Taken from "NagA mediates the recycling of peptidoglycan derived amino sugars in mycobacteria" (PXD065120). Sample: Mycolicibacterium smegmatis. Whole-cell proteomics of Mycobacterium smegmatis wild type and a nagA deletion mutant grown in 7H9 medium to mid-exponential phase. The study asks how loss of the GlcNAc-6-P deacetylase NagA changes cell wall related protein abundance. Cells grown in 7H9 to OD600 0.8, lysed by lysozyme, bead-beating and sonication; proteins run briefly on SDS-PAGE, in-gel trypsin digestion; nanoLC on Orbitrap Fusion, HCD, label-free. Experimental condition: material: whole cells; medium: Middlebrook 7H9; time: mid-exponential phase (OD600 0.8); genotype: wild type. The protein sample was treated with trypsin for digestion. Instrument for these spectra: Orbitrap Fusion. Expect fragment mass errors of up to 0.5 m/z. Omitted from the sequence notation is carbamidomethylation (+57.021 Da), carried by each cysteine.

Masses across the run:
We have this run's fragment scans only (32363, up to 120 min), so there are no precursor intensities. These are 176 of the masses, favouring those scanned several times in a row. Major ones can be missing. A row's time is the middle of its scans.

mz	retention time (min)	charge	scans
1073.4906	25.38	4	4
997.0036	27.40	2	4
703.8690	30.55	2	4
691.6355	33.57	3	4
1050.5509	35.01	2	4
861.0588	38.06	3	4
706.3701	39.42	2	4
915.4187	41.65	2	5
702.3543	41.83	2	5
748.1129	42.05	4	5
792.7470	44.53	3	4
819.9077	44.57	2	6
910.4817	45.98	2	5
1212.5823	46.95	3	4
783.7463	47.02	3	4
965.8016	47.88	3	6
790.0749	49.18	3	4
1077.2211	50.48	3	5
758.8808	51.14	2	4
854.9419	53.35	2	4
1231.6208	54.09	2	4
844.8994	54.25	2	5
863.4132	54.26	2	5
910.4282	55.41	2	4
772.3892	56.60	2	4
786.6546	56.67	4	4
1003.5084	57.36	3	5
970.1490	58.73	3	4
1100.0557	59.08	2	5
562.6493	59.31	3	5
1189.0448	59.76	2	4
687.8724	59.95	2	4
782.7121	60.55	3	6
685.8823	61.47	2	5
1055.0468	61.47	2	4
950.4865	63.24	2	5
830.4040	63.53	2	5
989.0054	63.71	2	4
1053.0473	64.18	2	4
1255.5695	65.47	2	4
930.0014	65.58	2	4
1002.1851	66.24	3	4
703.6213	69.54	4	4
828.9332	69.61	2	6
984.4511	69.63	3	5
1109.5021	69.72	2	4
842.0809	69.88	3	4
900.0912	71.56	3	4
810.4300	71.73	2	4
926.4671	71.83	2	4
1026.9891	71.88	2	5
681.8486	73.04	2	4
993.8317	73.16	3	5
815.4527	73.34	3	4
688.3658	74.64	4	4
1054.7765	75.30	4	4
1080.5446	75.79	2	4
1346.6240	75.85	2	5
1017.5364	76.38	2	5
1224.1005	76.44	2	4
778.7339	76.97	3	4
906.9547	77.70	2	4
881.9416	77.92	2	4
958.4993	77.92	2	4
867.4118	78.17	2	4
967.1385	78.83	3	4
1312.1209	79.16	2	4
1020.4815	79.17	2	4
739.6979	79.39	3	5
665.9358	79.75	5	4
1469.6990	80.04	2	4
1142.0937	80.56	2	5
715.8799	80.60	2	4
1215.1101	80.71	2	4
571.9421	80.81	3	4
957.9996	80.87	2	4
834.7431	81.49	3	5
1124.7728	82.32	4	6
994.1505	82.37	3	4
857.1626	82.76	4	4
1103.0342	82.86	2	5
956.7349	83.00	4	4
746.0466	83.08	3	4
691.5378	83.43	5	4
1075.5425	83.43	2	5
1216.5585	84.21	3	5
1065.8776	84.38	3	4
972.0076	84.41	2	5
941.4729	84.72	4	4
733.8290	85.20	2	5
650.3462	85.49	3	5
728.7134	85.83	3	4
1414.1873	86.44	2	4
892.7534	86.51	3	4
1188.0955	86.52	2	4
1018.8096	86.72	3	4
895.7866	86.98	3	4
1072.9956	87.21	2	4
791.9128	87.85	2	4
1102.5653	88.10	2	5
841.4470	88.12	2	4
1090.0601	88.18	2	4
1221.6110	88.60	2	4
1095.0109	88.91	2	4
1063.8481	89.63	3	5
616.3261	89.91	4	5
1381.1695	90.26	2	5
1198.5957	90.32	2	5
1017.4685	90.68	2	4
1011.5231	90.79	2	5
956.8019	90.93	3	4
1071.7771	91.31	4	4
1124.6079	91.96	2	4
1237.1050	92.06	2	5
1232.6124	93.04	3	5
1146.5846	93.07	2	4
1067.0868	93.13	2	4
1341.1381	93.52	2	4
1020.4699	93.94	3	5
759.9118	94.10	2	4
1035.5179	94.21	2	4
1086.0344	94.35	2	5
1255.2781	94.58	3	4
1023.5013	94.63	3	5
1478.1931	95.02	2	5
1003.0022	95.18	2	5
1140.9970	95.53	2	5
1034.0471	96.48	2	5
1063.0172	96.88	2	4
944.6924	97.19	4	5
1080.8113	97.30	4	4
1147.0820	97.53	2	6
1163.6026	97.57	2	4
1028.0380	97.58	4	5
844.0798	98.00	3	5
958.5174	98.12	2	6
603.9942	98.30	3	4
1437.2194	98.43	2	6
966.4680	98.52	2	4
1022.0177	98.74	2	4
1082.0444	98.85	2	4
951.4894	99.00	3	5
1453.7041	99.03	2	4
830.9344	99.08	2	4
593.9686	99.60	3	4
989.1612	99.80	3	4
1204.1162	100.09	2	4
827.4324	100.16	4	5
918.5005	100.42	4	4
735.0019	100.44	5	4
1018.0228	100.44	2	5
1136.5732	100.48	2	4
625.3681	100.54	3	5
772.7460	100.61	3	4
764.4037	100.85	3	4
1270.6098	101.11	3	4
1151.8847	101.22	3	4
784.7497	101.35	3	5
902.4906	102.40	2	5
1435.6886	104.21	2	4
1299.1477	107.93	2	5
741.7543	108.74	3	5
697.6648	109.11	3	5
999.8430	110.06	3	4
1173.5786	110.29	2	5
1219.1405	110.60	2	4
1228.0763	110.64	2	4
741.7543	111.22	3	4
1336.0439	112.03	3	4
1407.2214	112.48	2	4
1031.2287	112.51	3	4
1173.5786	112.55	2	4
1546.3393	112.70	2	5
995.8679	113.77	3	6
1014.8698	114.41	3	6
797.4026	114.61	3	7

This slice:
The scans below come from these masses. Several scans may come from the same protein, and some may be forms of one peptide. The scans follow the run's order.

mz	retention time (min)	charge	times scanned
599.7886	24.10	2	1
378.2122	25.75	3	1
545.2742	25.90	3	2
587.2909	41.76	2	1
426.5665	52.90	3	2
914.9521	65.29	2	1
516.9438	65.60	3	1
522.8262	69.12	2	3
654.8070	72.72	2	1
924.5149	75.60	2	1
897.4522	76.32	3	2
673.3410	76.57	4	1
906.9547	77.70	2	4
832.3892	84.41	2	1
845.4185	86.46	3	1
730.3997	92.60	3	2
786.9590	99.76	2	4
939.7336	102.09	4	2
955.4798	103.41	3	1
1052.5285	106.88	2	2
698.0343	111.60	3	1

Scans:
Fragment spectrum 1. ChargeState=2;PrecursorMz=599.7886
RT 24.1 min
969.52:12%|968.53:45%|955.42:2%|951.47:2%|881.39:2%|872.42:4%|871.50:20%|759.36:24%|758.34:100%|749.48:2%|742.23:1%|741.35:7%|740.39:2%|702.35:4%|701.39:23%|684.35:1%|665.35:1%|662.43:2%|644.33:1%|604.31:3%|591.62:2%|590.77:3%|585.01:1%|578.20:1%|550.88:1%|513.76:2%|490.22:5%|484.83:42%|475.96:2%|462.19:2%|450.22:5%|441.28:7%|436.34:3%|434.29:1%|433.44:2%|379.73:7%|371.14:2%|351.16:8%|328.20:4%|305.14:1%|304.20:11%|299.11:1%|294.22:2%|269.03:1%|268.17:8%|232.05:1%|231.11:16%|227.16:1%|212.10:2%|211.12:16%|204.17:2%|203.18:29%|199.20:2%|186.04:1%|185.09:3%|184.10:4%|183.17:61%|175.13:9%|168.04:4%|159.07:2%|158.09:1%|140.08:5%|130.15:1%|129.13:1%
Likeliest peptide: TEPIGPNGEER
How sure: 99%
From: Short-chain dehydrogenase/reductase SDR (MSMEI_5049, I7FRR6)
Fragment annotation: 175.13 (y1); 304.20 (y2); 490.22 (y4); 604.31 (y5); 701.39 (y6); 351.16 (y6++); 758.34 (y7); 379.73 (y7++); 871.50 (y8); 436.34 (y8++); 968.53 (y9); 484.83 (y9++); 231.11 (b2); 328.20 (b3); 441.28 (b4); 740.39 (y7-H2O); 741.35 (y7-NH3); 951.47 (y9-NH3); 203.18 (a2); 702.35 (y6 iso1); 742.23 (y7-NH3 iso1); 759.36 (y7 iso1); 872.42 (y8 iso1); 969.52 (y9 iso1)

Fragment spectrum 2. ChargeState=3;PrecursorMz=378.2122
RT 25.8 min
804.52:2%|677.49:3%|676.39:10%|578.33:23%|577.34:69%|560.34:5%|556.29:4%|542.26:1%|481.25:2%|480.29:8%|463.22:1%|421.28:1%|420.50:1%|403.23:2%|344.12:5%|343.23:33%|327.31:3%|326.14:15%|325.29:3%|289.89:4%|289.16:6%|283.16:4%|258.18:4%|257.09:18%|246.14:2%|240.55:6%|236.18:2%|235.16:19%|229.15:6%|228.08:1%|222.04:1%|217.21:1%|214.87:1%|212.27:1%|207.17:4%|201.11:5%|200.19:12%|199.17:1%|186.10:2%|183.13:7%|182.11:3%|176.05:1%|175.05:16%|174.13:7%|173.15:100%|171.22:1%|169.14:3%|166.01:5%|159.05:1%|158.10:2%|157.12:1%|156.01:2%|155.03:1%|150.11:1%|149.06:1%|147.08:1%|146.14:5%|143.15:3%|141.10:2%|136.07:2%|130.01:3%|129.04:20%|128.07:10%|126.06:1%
Likeliest peptide: SLGAQVPHPAR
How sure: 99%
From: Short-chain dehydrogenase/reductase SDR (MSMEI_5049, I7FRR6)
Fragment annotation: 175.05 (y1); 343.23 (y3); 480.29 (y4); 577.34 (y5); 289.16 (y5++); 676.39 (y6); 804.52 (y7); 556.29 (b6); 325.29 (y3-H2O); 326.14 (y3-NH3); 560.34 (y5-NH3); 183.13 (b2-H2O); 173.15 (a2); 481.25 (y4 iso1); 578.33 (y5 iso1); 677.49 (y6 iso1)

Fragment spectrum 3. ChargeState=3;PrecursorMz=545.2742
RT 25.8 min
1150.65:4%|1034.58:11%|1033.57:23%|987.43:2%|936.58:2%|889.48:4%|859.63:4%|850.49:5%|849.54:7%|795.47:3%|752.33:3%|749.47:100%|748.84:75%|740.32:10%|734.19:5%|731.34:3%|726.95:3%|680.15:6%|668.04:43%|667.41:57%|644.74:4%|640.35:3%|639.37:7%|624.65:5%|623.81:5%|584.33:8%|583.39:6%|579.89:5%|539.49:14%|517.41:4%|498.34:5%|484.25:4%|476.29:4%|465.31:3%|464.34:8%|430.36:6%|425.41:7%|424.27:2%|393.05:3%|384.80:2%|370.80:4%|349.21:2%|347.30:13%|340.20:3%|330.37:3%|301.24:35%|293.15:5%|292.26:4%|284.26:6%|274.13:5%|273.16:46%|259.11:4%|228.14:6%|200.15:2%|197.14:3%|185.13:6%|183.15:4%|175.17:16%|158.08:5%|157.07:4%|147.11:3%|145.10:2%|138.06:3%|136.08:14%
Likeliest peptide: HYSGRPSPLYEATR
How sure: 99%
From: Tryptophan synthase beta chain (trpB, I7G1G4)
Fragment annotation: 175.17 (y1); 347.30 (y3); 476.29 (y4); 639.37 (y5); 849.54 (y7); 425.41 (y7++); 936.58 (y8); 1033.57 (y9); 517.41 (y9++); 623.81 (y11++); 667.41 (y12++); 748.84 (y13++); 301.24 (b2); 498.34 (b9++); 579.89 (b10++); 583.39 (b5-H2O); 584.33 (b5-NH3); 273.16 (a2); 740.32 (y13-H2O++ or y13-NH3++); 539.49 (p-H2O+++); 136.08 (immonium Y); 640.35 (y5 iso1); 1034.58 (y9 iso1)

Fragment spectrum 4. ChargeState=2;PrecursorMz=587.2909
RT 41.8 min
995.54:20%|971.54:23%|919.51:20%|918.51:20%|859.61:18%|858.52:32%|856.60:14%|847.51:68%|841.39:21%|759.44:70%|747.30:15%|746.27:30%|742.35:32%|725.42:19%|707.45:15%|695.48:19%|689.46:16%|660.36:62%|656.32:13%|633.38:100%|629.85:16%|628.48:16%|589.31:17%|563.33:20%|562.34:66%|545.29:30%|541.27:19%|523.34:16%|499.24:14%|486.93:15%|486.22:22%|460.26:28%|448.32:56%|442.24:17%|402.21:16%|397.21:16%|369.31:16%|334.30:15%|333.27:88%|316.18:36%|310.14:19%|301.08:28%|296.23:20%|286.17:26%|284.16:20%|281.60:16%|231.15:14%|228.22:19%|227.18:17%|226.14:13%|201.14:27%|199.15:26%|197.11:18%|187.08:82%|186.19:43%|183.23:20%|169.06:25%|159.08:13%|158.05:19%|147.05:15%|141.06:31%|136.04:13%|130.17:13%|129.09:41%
Likeliest peptide: GEEVVAELGDR
How sure: 99%
From: Short-chain dehydrogenase/reductase SDR (MSMEI_5049, I7FRR6)
Fragment annotation: 460.26 (y4); 589.31 (y5); 660.36 (y6); 759.44 (y7); 858.52 (y8); 187.08 (b2); 316.18 (b3); 442.24 (y4-H2O); 169.06 (b2-H2O); 397.21 (b4-H2O); 971.54 (a10); 859.61 (y8 iso1)

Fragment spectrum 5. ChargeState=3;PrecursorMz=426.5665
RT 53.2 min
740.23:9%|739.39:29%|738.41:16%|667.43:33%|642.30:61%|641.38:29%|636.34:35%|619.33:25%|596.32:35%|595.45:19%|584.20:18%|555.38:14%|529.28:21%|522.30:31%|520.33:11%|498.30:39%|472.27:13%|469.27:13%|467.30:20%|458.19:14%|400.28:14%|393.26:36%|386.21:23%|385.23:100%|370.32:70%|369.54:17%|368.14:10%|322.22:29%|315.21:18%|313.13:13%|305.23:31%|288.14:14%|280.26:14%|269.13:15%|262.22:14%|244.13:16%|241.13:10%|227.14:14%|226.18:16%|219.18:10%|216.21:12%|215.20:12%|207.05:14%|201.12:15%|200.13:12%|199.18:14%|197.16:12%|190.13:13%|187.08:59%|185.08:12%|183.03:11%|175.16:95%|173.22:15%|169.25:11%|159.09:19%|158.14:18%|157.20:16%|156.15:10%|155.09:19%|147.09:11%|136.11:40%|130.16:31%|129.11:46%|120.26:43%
Likeliest peptide: TLKDAINEAFR
How sure: 99%
From: Tryptophan synthase beta chain (trpB, I7G1G4)
Fragment annotation: 175.16 (y1); 322.22 (y2); 393.26 (y3); 522.30 (y4); 636.34 (y5); 215.20 (b2); 529.28 (b5); 642.30 (b6); 158.14 (y1-NH3); 738.41 (b7-H2O); 187.08 (a2); 197.16 (b2-H2O or y3++); 120.26 (immonium F)

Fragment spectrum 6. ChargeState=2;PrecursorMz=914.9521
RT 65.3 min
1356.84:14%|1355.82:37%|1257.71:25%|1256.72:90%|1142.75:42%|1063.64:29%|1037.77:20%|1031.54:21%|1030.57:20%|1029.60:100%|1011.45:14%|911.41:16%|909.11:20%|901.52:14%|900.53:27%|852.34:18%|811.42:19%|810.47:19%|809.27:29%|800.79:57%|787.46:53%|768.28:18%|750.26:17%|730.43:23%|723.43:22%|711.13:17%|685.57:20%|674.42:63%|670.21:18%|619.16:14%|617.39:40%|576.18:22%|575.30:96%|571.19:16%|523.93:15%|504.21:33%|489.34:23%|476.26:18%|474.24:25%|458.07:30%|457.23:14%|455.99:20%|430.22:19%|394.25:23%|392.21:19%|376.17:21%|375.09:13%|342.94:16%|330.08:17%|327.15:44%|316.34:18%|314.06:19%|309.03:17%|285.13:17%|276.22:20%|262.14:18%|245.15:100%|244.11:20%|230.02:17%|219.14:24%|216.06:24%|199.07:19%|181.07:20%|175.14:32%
Likeliest peptide: NDPM(ox)VNINQLVANNTR
How sure: 99%
From: Secreted antigen 85-C FbpC (fbpC, I7G354)
Fragment annotation: 175.14 (y1); 276.22 (y2); 504.21 (y4); 575.30 (y5); 674.42 (y6); 787.46 (y7); 1029.60 (y9); 1142.75 (y10); 1256.72 (y11); 1355.82 (y12); 800.79 (y14++); 230.02 (b2); 327.15 (b3); 474.24 (b4); 670.21 (b6-NH3); 576.18 (y5 iso1); 1030.57 (y9 iso1); 1257.71 (y11 iso1); 1356.84 (y12 iso1)

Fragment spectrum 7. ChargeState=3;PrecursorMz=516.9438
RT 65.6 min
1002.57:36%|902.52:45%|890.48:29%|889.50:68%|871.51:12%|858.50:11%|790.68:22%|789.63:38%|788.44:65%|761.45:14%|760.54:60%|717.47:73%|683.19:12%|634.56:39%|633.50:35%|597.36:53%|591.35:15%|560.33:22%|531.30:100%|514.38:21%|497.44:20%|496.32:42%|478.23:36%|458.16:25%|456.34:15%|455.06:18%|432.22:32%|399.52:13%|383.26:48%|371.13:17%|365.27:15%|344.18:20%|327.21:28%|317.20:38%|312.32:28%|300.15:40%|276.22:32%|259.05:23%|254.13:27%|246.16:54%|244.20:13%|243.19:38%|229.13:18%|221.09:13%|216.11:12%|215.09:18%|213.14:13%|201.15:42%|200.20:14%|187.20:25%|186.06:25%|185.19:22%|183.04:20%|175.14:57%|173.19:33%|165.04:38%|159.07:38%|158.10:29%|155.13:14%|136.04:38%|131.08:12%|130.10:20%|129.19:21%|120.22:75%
Likeliest peptide: FQATVLEYTLAHR
How sure: 99%
From: UvrABC system protein A (MSMEG_0211, A0QNY8)
Fragment annotation: 175.14 (y1); 312.32 (y2); 383.26 (y3); 496.32 (y4); 597.36 (y5); 760.54 (y6); 889.50 (y7); 1002.57 (y8); 276.22 (b2); 158.10 (y1-NH3); 365.27 (y3-H2O); 871.51 (y7-H2O); 120.22 (immonium F); 136.04 (immonium Y); 761.45 (y6 iso1); 890.48 (y7 iso1)

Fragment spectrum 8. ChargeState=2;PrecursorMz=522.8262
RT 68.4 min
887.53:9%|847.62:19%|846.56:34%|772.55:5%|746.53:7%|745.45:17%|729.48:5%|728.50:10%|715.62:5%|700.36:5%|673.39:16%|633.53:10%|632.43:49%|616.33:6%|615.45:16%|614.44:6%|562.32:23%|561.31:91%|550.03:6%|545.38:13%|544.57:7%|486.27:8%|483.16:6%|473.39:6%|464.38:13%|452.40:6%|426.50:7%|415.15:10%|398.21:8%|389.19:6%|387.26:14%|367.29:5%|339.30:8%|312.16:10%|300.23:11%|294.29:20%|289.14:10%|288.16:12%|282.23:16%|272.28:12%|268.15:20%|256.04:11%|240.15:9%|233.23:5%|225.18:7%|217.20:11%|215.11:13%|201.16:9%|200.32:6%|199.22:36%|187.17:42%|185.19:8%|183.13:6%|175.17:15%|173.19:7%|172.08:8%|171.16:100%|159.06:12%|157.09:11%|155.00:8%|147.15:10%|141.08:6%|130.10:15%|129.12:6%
Likeliest peptide: VVTIAPGLFK
How sure: 99%
From: Short-chain dehydrogenase/reductase SDR (MSMEI_5049, I7FRR6)
Fragment annotation: 147.15 (y1); 294.29 (y2); 464.38 (y4); 561.31 (y5); 632.43 (y6); 745.45 (y7); 846.56 (y8); 473.39 (y9++); 199.22 (b2); 300.23 (b3); 129.12 (y1-H2O); 130.10 (y1-NH3); 614.44 (y6-H2O); 615.45 (y6-NH3); 728.50 (y7-NH3); 282.23 (b3-H2O); 171.16 (a2); 272.28 (a3); 562.32 (y5 iso1); 616.33 (y6-NH3 iso1); 633.53 (y6 iso1); 729.48 (y7-NH3 iso1); 746.53 (y7 iso1); 847.62 (y8 iso1)

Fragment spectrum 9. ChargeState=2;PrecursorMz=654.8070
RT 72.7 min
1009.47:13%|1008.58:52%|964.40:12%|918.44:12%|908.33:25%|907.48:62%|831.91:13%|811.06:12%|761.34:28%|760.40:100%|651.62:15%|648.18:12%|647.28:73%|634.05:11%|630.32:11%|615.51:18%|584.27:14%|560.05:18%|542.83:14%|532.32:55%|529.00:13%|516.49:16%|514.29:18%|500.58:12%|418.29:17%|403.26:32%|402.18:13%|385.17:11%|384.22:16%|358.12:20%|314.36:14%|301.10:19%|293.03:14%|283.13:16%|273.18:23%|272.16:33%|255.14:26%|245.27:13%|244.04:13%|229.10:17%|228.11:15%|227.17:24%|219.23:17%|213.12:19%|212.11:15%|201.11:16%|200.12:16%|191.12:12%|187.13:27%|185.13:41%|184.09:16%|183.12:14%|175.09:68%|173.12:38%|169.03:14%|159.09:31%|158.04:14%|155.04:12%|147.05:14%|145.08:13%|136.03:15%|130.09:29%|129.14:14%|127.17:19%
Likeliest peptide: GDQTFLDELDR
How sure: 99%
From: Tryptophan synthase beta chain (trpB, I7G1G4)
Fragment annotation: 175.09 (y1); 403.26 (y3); 532.32 (y4); 647.28 (y5); 760.40 (y6); 907.48 (y7); 1008.58 (y8); 173.12 (b2); 301.10 (b3); 402.18 (b4); 272.16 (y2-H2O); 514.29 (y4-H2O); 630.32 (y5-NH3); 155.04 (b2-H2O); 283.13 (b3-H2O); 384.22 (b4-H2O); 145.08 (a2); 648.18 (y5 iso1); 761.34 (y6 iso1); 908.33 (y7 iso1); 1009.47 (y8 iso1)

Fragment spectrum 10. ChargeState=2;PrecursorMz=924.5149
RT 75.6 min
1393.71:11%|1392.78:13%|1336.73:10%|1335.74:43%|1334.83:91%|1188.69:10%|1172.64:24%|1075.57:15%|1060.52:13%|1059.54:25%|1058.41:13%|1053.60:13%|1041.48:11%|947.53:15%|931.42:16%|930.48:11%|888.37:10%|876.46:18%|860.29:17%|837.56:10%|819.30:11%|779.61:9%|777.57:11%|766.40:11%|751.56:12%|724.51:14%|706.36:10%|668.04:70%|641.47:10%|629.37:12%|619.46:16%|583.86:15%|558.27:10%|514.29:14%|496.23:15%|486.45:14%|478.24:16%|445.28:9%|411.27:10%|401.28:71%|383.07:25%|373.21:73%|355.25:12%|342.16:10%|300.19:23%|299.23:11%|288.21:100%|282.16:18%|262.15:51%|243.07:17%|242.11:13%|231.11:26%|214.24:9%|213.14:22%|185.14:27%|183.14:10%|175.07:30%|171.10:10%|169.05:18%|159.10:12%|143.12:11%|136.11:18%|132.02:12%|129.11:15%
Likeliest peptide: TEGIIPAIESAHAVAGALK
How sure: 99%
From: Tryptophan synthase beta chain (trpB, I7G1G4)
Fragment annotation: 558.27 (y6); 629.37 (y7); 766.40 (y8); 837.56 (y9); 1053.60 (y11); 583.86 (y12++); 619.46 (y13++); 1334.83 (y14); 668.04 (y14++); 724.51 (y15++); 231.11 (b2); 288.21 (b3); 401.28 (b4); 514.29 (b5); 129.11 (y1-H2O); 213.14 (b2-H2O); 496.23 (b5-H2O); 777.57 (b8-H2O); 373.21 (a4); 486.45 (a5); 1335.74 (y14 iso1)

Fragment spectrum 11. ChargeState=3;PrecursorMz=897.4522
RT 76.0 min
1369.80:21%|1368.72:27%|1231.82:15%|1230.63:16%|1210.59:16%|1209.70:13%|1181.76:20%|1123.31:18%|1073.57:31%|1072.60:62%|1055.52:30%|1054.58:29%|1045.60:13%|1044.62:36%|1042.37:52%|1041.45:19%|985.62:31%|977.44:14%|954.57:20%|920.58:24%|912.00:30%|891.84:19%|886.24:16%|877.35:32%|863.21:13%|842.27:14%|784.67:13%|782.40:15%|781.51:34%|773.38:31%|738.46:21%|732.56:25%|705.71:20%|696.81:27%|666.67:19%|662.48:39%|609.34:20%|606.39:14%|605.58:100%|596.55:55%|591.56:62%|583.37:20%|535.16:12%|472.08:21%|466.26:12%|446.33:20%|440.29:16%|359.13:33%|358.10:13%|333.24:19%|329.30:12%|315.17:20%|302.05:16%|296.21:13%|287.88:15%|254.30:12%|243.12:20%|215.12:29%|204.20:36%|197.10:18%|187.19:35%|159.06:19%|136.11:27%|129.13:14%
Likeliest peptide: RLGLPEDGFSHISTGGGASLEYLEGK
How sure: 99%
From: Phosphoglycerate kinase (pgk, A0QWW3)
Fragment annotation: 204.20 (y2); 333.24 (y3); 446.33 (y4); 609.34 (y5); 738.46 (y6); 1368.72 (y14); 440.29 (b4); 781.51 (b7); 985.62 (b9); 1072.60 (b10); 1209.70 (b11); 605.58 (b11++); 705.71 (b13++); 784.67 (b15++); 877.35 (b18++); 977.44 (b20++); 1041.45 (b21++); 1123.31 (b22++); 187.19 (y2-NH3); 315.17 (y3-H2O); 732.56 (y15-H2O++); 1054.58 (b10-H2O); 1055.52 (b10-NH3); 1044.62 (a10); 129.13 (a1 or y1-H2O); 920.58 (b19++ or y8-H2O); 891.84 (p-H2O+++); 136.11 (immonium Y); 782.40 (b7 iso1); 1073.57 (b10 iso1); 1369.80 (y14 iso1)

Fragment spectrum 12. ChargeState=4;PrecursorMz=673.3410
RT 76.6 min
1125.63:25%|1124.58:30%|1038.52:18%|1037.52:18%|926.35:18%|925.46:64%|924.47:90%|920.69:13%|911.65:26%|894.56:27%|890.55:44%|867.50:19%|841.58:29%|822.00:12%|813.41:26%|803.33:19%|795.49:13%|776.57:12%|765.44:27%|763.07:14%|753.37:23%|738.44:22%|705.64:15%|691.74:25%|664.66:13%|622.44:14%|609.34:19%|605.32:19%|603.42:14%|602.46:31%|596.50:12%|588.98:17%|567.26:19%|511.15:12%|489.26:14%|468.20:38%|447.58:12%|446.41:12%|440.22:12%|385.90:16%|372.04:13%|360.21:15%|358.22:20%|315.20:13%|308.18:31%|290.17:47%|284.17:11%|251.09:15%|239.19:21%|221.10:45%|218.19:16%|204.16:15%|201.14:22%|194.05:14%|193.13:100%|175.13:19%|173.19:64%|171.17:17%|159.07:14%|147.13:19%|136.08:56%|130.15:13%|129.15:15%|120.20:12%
Same neutral mass as scan 11, at another charge. The peaks in common include scan 11's b4, b11++, b13++, y2, y4, y5 and y6.
Likeliest peptide: RLGLPEDGFSHISTGGGASLEYLEGK
How sure: 90%
From: Phosphoglycerate kinase (pgk, A0QWW3)
Fragment annotation: 147.13 (y1); 204.16 (y2); 446.41 (y4); 609.34 (y5); 738.44 (y6); 440.22 (b4); 221.10 (b4++); 605.32 (b11++); 705.64 (b13++); 813.41 (b16++); 841.58 (b17++); 920.69 (b19++); 315.20 (y3-H2O); 911.65 (b19-H2O++); 129.15 (a1 or y1-H2O); 120.20 (immonium F); 136.08 (immonium Y)

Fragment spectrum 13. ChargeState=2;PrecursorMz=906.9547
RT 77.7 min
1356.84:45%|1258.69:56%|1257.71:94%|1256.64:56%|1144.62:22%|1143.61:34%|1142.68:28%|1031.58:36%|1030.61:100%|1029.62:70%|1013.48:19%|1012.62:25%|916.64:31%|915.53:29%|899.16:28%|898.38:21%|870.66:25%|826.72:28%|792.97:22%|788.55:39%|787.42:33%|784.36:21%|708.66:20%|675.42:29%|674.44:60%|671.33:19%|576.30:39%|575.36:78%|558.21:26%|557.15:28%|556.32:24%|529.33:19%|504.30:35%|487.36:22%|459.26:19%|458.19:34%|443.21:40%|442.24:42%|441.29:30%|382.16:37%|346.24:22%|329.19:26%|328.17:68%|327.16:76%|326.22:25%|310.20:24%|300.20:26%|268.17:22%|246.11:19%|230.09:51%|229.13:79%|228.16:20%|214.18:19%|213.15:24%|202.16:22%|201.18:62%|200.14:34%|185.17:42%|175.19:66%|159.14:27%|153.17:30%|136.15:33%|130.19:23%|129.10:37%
Relative to scan 6, the neutral mass is about 15.99 Da lighter. Recurring here: scan 6's y1, y4, y5, y6, y7, y9, y10 and y11. Moved by the same mass: that scan's b4 to 458.19.
Likeliest peptide: NDPMVNINQLVANNTR
How sure: 99%
From: Secreted antigen 85-C FbpC (fbpC, I7G354)
Fragment annotation: 175.19 (y1); 504.30 (y4); 575.36 (y5); 674.44 (y6); 787.42 (y7); 915.53 (y8); 1029.62 (y9); 1142.68 (y10); 1256.64 (y11); 327.16 (b3); 458.19 (b4); 557.15 (b5); 671.33 (b6); 784.36 (b7); 487.36 (y4-NH3); 1012.62 (y9-NH3); 213.15 (b2-NH3); 310.20 (b3-NH3); 441.29 (b4-NH3); 529.33 (a5); 576.30 (y5 iso1); 675.42 (y6 iso1); 1013.48 (y9-NH3 iso1)

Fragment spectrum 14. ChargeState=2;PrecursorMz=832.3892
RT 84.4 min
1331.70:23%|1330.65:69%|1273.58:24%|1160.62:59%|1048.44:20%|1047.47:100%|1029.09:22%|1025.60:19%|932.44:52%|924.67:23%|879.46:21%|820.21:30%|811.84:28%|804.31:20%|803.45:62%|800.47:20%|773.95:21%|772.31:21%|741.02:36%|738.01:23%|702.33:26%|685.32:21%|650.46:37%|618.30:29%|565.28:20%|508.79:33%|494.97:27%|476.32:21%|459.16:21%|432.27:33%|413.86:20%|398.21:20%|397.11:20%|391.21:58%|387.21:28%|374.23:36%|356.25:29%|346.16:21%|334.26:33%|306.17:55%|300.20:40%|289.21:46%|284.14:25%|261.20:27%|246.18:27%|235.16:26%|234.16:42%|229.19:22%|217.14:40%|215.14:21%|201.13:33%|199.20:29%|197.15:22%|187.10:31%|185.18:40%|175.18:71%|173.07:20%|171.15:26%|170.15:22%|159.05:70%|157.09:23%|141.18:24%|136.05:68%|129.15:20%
Likeliest peptide: WFGLLDEGQGEGEAR
How sure: 99%
From: Tryptophan synthase beta chain (trpB, I7G1G4)
Fragment annotation: 175.18 (y1); 246.18 (y2); 432.27 (y4); 618.30 (y6); 803.45 (y8); 932.44 (y9); 1047.47 (y10); 1160.62 (y11); 1273.58 (y12); 1330.65 (y13); 334.26 (b2); 391.21 (b3); 157.09 (y1-H2O); 229.19 (y2-NH3); 306.17 (a2); 476.32 (a4); 804.31 (y8 iso1); 1048.44 (y10 iso1); 1331.70 (y13 iso1)

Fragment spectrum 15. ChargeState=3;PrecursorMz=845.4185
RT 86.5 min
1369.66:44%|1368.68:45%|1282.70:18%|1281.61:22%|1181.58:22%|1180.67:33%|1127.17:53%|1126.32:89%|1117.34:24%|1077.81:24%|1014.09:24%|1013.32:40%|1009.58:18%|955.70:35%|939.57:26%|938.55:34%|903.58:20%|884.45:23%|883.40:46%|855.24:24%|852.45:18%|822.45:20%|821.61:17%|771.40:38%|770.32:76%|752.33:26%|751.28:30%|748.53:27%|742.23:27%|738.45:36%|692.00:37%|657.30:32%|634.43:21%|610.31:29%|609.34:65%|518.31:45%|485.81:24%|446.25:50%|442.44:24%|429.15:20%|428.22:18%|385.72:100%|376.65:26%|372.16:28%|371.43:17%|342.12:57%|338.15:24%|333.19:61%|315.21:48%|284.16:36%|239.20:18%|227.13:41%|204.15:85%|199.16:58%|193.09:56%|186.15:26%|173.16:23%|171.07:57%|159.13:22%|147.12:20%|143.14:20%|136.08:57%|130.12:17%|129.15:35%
Against scan 11, this peptide measures about 156.10 Da lighter. Recurring here: scan 11's y2, y3, y4, y5, y6 and y14. Shifted by that mass: that scan's b4 to 284.16 (b3 here).
Likeliest peptide: LGLPEDGFSHISTGGGASLEYLEGK
How sure: 99%
From: Phosphoglycerate kinase (pgk, A0QWW3)
Fragment annotation: 147.12 (y1); 204.15 (y2); 333.19 (y3); 446.25 (y4); 609.34 (y5); 738.45 (y6); 938.55 (y8); 1009.58 (y9); 1180.67 (y12); 1281.61 (y13); 1368.68 (y14); 955.70 (y19++); 1013.32 (y20++); 1077.81 (y21++); 1126.32 (y22++); 751.28 (y22+++); 171.07 (b2); 284.16 (b3); 129.15 (y1-H2O); 186.15 (y2-H2O); 428.22 (y4-H2O); 429.15 (y4-NH3); 143.14 (a2); 136.08 (immonium Y); 610.31 (y5 iso1); 939.57 (y8 iso1); 1181.58 (y12 iso1); 1282.70 (y13 iso1); 1369.66 (y14 iso1)

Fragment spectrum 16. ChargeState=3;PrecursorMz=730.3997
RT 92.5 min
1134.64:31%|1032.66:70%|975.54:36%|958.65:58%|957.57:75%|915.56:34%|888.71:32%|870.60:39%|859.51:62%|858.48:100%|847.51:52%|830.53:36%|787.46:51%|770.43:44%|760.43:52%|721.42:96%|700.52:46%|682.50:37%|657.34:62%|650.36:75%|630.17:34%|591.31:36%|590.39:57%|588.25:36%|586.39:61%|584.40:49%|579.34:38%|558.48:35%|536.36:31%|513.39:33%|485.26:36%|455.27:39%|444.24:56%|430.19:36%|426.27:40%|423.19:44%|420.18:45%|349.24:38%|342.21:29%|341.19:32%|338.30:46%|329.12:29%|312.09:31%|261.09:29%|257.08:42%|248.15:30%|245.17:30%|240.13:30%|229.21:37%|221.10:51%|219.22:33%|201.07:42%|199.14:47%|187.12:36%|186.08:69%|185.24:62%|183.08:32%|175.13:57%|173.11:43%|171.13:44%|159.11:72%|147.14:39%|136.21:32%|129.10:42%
Likeliest peptide: MEIKDAVAVVTGGASGLGLATTK
How sure: 99%
From: Short-chain dehydrogenase/reductase SDR (MSMEI_5049, I7FRR6)
Fragment annotation: 147.14 (y1); 248.15 (y2); 349.24 (y3); 420.18 (y4); 590.39 (y6); 760.43 (y8); 847.51 (y9); 975.54 (y11); 1032.66 (y12); 261.09 (b2); 787.46 (b7); 858.48 (b8); 957.57 (b9); 579.34 (b11++); 129.10 (y1-H2O); 859.51 (b8 iso1); 958.65 (b9 iso1)

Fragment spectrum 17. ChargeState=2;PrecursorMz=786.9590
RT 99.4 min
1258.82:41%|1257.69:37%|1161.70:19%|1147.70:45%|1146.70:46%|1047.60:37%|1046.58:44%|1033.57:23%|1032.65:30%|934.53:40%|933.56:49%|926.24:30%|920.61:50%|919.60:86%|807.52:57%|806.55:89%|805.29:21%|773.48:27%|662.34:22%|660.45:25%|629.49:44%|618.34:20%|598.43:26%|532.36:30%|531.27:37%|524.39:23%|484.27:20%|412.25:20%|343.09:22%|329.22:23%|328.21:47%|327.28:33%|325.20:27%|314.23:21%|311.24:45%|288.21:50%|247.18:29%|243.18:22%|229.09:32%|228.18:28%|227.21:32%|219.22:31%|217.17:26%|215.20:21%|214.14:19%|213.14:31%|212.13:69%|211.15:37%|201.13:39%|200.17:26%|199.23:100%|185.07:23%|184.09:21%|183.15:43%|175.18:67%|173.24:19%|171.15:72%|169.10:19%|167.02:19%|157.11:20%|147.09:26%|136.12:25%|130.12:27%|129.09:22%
Likeliest peptide: VVEVNLIGTFNVIR
How sure: 99%
From: Short-chain dehydrogenase/reductase SDR (MSMEI_5049, I7FRR6)
Fragment annotation: 175.18 (y1); 288.21 (y2); 806.55 (y7); 919.60 (y8); 1032.65 (y9); 1146.70 (y10); 199.23 (b2); 328.21 (b3); 157.11 (y1-H2O); 484.27 (y4-NH3); 524.39 (b5-NH3); 171.15 (a2); 807.52 (y7 iso1); 920.61 (y8 iso1); 1033.57 (y9 iso1)

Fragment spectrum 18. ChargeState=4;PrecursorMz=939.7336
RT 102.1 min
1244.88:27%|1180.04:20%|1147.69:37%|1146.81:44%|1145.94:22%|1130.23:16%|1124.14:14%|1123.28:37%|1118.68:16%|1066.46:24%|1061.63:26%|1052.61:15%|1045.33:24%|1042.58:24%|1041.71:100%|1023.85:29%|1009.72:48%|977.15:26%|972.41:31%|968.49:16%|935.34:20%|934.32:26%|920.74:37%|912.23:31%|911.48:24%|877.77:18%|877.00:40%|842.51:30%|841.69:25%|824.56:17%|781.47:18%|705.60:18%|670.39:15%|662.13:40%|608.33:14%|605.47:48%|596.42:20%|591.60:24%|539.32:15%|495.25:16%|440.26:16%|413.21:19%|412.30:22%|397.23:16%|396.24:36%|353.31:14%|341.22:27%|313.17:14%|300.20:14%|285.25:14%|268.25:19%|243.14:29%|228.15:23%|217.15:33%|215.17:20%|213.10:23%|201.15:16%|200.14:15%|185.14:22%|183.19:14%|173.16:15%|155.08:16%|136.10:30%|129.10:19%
Relative to scan 12, the neutral mass is about 1065.57 Da heavier. The peaks in common include that scan's b4, b11++, b13++, b17++ and b19++.
Likeliest peptide: RLGLPEDGFSHISTGGGASLEYLEGKELPGIQVLES
How sure: 90%
From: Phosphoglycerate kinase (pgk, A0QWW3)
Fragment annotation: 842.51 (y8); 440.26 (b4); 781.47 (b7); 605.47 (b11++); 662.13 (b12++); 705.60 (b13++); 841.69 (b17++); 877.00 (b18++); 920.74 (b19++); 977.15 (b20++); 1041.71 (b21++); 1123.28 (b22++); 1180.04 (b23++); 972.41 (b28+++); 1023.85 (b30+++); 670.39 (y6-H2O); 911.48 (b19-H2O++); 129.10 (a1); 412.30 (a4); 1066.46 (y20++ or y10-H2O); 136.10 (immonium Y)

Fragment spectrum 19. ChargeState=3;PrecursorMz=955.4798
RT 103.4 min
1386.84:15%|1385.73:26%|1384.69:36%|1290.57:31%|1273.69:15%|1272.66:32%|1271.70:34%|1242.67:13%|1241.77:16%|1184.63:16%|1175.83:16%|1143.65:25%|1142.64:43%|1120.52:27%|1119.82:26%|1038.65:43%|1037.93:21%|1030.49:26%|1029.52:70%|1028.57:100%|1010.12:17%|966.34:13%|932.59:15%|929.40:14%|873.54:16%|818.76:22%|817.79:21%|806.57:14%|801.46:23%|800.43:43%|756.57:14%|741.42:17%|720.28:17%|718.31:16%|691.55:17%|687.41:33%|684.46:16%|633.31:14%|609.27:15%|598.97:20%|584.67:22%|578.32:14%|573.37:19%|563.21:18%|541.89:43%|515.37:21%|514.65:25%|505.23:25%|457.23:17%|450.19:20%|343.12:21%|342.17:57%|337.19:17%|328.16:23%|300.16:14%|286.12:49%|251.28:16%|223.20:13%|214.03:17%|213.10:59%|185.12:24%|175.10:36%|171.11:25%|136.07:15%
Likeliest peptide: LGDPDEYGALAQHIIENPMLNGEVIR
How sure: 99%
From: Short-chain dehydrogenase/reductase SDR (MSMEI_5049, I7FRR6)
Fragment annotation: 175.10 (y1); 573.37 (y5); 687.41 (y6); 800.43 (y7); 1028.57 (y9); 1142.64 (y10); 1271.70 (y11); 1384.69 (y12); 817.79 (y14++); 1037.93 (y19++); 1119.82 (y20++); 1241.77 (y22++); 1290.57 (y23++); 171.11 (b2); 286.12 (b3); 684.46 (b13++); 609.27 (b6-H2O); 136.07 (immonium Y); 801.46 (y7 iso1); 1029.52 (y9 iso1); 1143.65 (y10 iso1); 1272.66 (y11 iso1); 1385.73 (y12 iso1)

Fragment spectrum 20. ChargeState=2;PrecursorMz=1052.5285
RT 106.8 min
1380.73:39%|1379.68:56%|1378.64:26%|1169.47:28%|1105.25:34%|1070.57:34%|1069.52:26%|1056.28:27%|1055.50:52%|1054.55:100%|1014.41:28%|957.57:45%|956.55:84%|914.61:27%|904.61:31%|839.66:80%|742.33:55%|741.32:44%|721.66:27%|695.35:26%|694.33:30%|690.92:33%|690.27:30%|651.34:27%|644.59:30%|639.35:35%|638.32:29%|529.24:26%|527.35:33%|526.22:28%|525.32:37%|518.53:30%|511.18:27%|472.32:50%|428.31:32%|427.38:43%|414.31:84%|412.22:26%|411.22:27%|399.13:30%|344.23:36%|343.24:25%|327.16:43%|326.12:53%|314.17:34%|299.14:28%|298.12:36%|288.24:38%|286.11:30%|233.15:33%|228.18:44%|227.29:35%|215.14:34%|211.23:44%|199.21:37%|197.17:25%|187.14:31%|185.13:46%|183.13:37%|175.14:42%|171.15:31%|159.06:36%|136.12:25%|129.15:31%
Likeliest peptide: WETFLTQELPAWLEANR
How sure: 60%
Competing matches: anything else (confidence 40%)
From: Secreted antigen 85-C FbpC (fbpC, I7G354), if the peptide is right
Fragment annotation: 175.14 (y1); 956.55 (y8); 1069.52 (y9); 343.24 (y3-NH3); 298.12 (b2-H2O); 399.13 (b3-H2O); 288.24 (a2); 957.57 (y8 iso1)

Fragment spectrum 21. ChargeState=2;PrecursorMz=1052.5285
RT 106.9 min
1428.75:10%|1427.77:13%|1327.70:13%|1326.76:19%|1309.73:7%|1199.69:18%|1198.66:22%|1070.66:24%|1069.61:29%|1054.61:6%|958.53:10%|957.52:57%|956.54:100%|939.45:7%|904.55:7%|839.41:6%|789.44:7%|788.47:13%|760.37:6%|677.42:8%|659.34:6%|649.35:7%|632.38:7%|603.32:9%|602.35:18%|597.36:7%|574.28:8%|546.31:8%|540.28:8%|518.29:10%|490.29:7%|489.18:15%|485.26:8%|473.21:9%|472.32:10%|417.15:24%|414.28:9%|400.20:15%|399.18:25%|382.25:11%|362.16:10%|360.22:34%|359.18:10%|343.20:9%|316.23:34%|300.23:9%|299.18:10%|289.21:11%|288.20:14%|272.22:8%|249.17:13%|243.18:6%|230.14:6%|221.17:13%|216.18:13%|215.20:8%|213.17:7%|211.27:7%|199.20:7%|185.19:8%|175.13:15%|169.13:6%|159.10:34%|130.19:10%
Likeliest peptide: WETFLTQELPAWLEANR
How sure: 99%
From: Secreted antigen 85-C FbpC (fbpC, I7G354)
Fragment annotation: 175.13 (y1); 289.21 (y2); 360.22 (y3); 489.18 (y4); 602.35 (y5); 788.47 (y6); 956.54 (y8); 1069.61 (y9); 1198.66 (y10); 1326.76 (y11); 1427.77 (y12); 316.23 (b2); 417.15 (b3); 677.42 (b5); 272.22 (y2-NH3); 343.20 (y3-NH3); 472.32 (y4-NH3); 939.45 (y8-NH3); 1309.73 (y11-NH3); 299.18 (b2-NH3); 399.18 (b3-H2O); 546.31 (b4-H2O); 659.34 (b5-H2O); 760.37 (b6-H2O); 288.20 (a2); 649.35 (a5); 603.32 (y5 iso1); 789.44 (y6 iso1); 957.52 (y8 iso1); 1070.66 (y9 iso1); 1199.69 (y10 iso1); 1327.70 (y11 iso1); 1428.75 (y12 iso1)

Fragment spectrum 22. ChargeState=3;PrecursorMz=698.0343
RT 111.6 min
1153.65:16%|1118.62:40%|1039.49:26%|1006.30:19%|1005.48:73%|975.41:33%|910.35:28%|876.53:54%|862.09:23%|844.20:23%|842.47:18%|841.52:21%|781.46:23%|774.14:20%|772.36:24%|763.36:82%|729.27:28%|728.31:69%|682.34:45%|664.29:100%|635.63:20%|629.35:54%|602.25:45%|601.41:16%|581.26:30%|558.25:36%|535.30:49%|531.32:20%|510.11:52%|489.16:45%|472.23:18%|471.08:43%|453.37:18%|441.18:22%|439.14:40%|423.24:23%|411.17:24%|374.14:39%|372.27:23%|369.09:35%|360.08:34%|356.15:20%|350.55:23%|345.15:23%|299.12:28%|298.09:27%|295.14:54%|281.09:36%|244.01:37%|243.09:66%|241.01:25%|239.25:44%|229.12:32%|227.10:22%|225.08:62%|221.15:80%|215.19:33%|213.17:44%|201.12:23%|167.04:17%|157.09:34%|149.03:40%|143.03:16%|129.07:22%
Likeliest peptide: LVPEALM(ox)AVIEEVTAAYEK
How sure: 99%
From: Tryptophan synthase beta chain (trpB, I7G1G4)
Fragment annotation: 581.26 (y5); 682.34 (y6); 781.46 (y7); 910.35 (y8); 1039.49 (y9); 213.17 (b2); 841.52 (b8); 471.08 (b9++); 129.07 (y1-H2O); 411.17 (a4); 439.14 (y3 or b4); 510.11 (y4 or b5)

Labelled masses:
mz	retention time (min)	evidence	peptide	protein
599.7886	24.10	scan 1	TEPIGPNGEER	Short-chain dehydrogenase/reductase SDR (I7FRR6)
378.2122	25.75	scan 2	SLGAQVPHPAR	Short-chain dehydrogenase/reductase SDR (I7FRR6)
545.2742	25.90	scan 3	HYSGRPSPLYEATR	trpB
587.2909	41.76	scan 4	GEEVVAELGDR	Short-chain dehydrogenase/reductase SDR (I7FRR6)
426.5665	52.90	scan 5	TLKDAINEAFR	trpB
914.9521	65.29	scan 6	NDPM(ox)VNINQLVANNTR	fbpC
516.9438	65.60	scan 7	FQATVLEYTLAHR	UvrABC system protein A (A0QNY8)
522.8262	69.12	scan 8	VVTIAPGLFK	Short-chain dehydrogenase/reductase SDR (I7FRR6)
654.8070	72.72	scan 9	GDQTFLDELDR	trpB
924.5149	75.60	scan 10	TEGIIPAIESAHAVAGALK	trpB
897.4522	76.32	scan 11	RLGLPEDGFSHISTGGGASLEYLEGK	pgk
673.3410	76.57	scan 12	RLGLPEDGFSHISTGGGASLEYLEGK	pgk
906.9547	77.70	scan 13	NDPMVNINQLVANNTR	fbpC
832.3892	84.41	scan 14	WFGLLDEGQGEGEAR	trpB
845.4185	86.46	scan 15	LGLPEDGFSHISTGGGASLEYLEGK	pgk
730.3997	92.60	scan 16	MEIKDAVAVVTGGASGLGLATTK	Short-chain dehydrogenase/reductase SDR (I7FRR6)
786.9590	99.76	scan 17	VVEVNLIGTFNVIR	Short-chain dehydrogenase/reductase SDR (I7FRR6)
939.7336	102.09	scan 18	RLGLPEDGFSHISTGGGASLEYLEGKELPGIQVLES	pgk
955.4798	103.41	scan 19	LGDPDEYGALAQHIIENPMLNGEVIR	Short-chain dehydrogenase/reductase SDR (I7FRR6)
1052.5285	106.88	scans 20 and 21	WETFLTQELPAWLEANR	fbpC
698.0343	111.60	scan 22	LVPEALM(ox)AVIEEVTAAYEK	trpB

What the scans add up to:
- Scans 1, 2, 4, 8, 16, 17 and 19: 7 peptides of Short-chain dehydrogenase/reductase SDR (MSMEI_5049, I7FRR6). These scans cover residues 1-23, 39-49, 106-119, 128-138, 184-193 and 207-243 of its 253 residues.
- Scans 3, 5, 9, 10, 14 and 22: 6 peptides of Tryptophan synthase beta chain (trpB, I7G1G4). These scans cover residues 37-55, 58-68, 72-85, 187-197, 364-382 and 411-425 of its 425 residues.
- Scans 6, 13 and 21: 2 peptides of Secreted antigen 85-C FbpC (fbpC, I7G354). These scans cover residues 143-159 and 237-252 of its 339 residues. Scan 20 may belong here too.
- Scans 11, 12, 15 and 18: 3 peptides of Phosphoglycerate kinase (pgk, A0QWW3). These scans cover residues 373-408 of its 408 residues.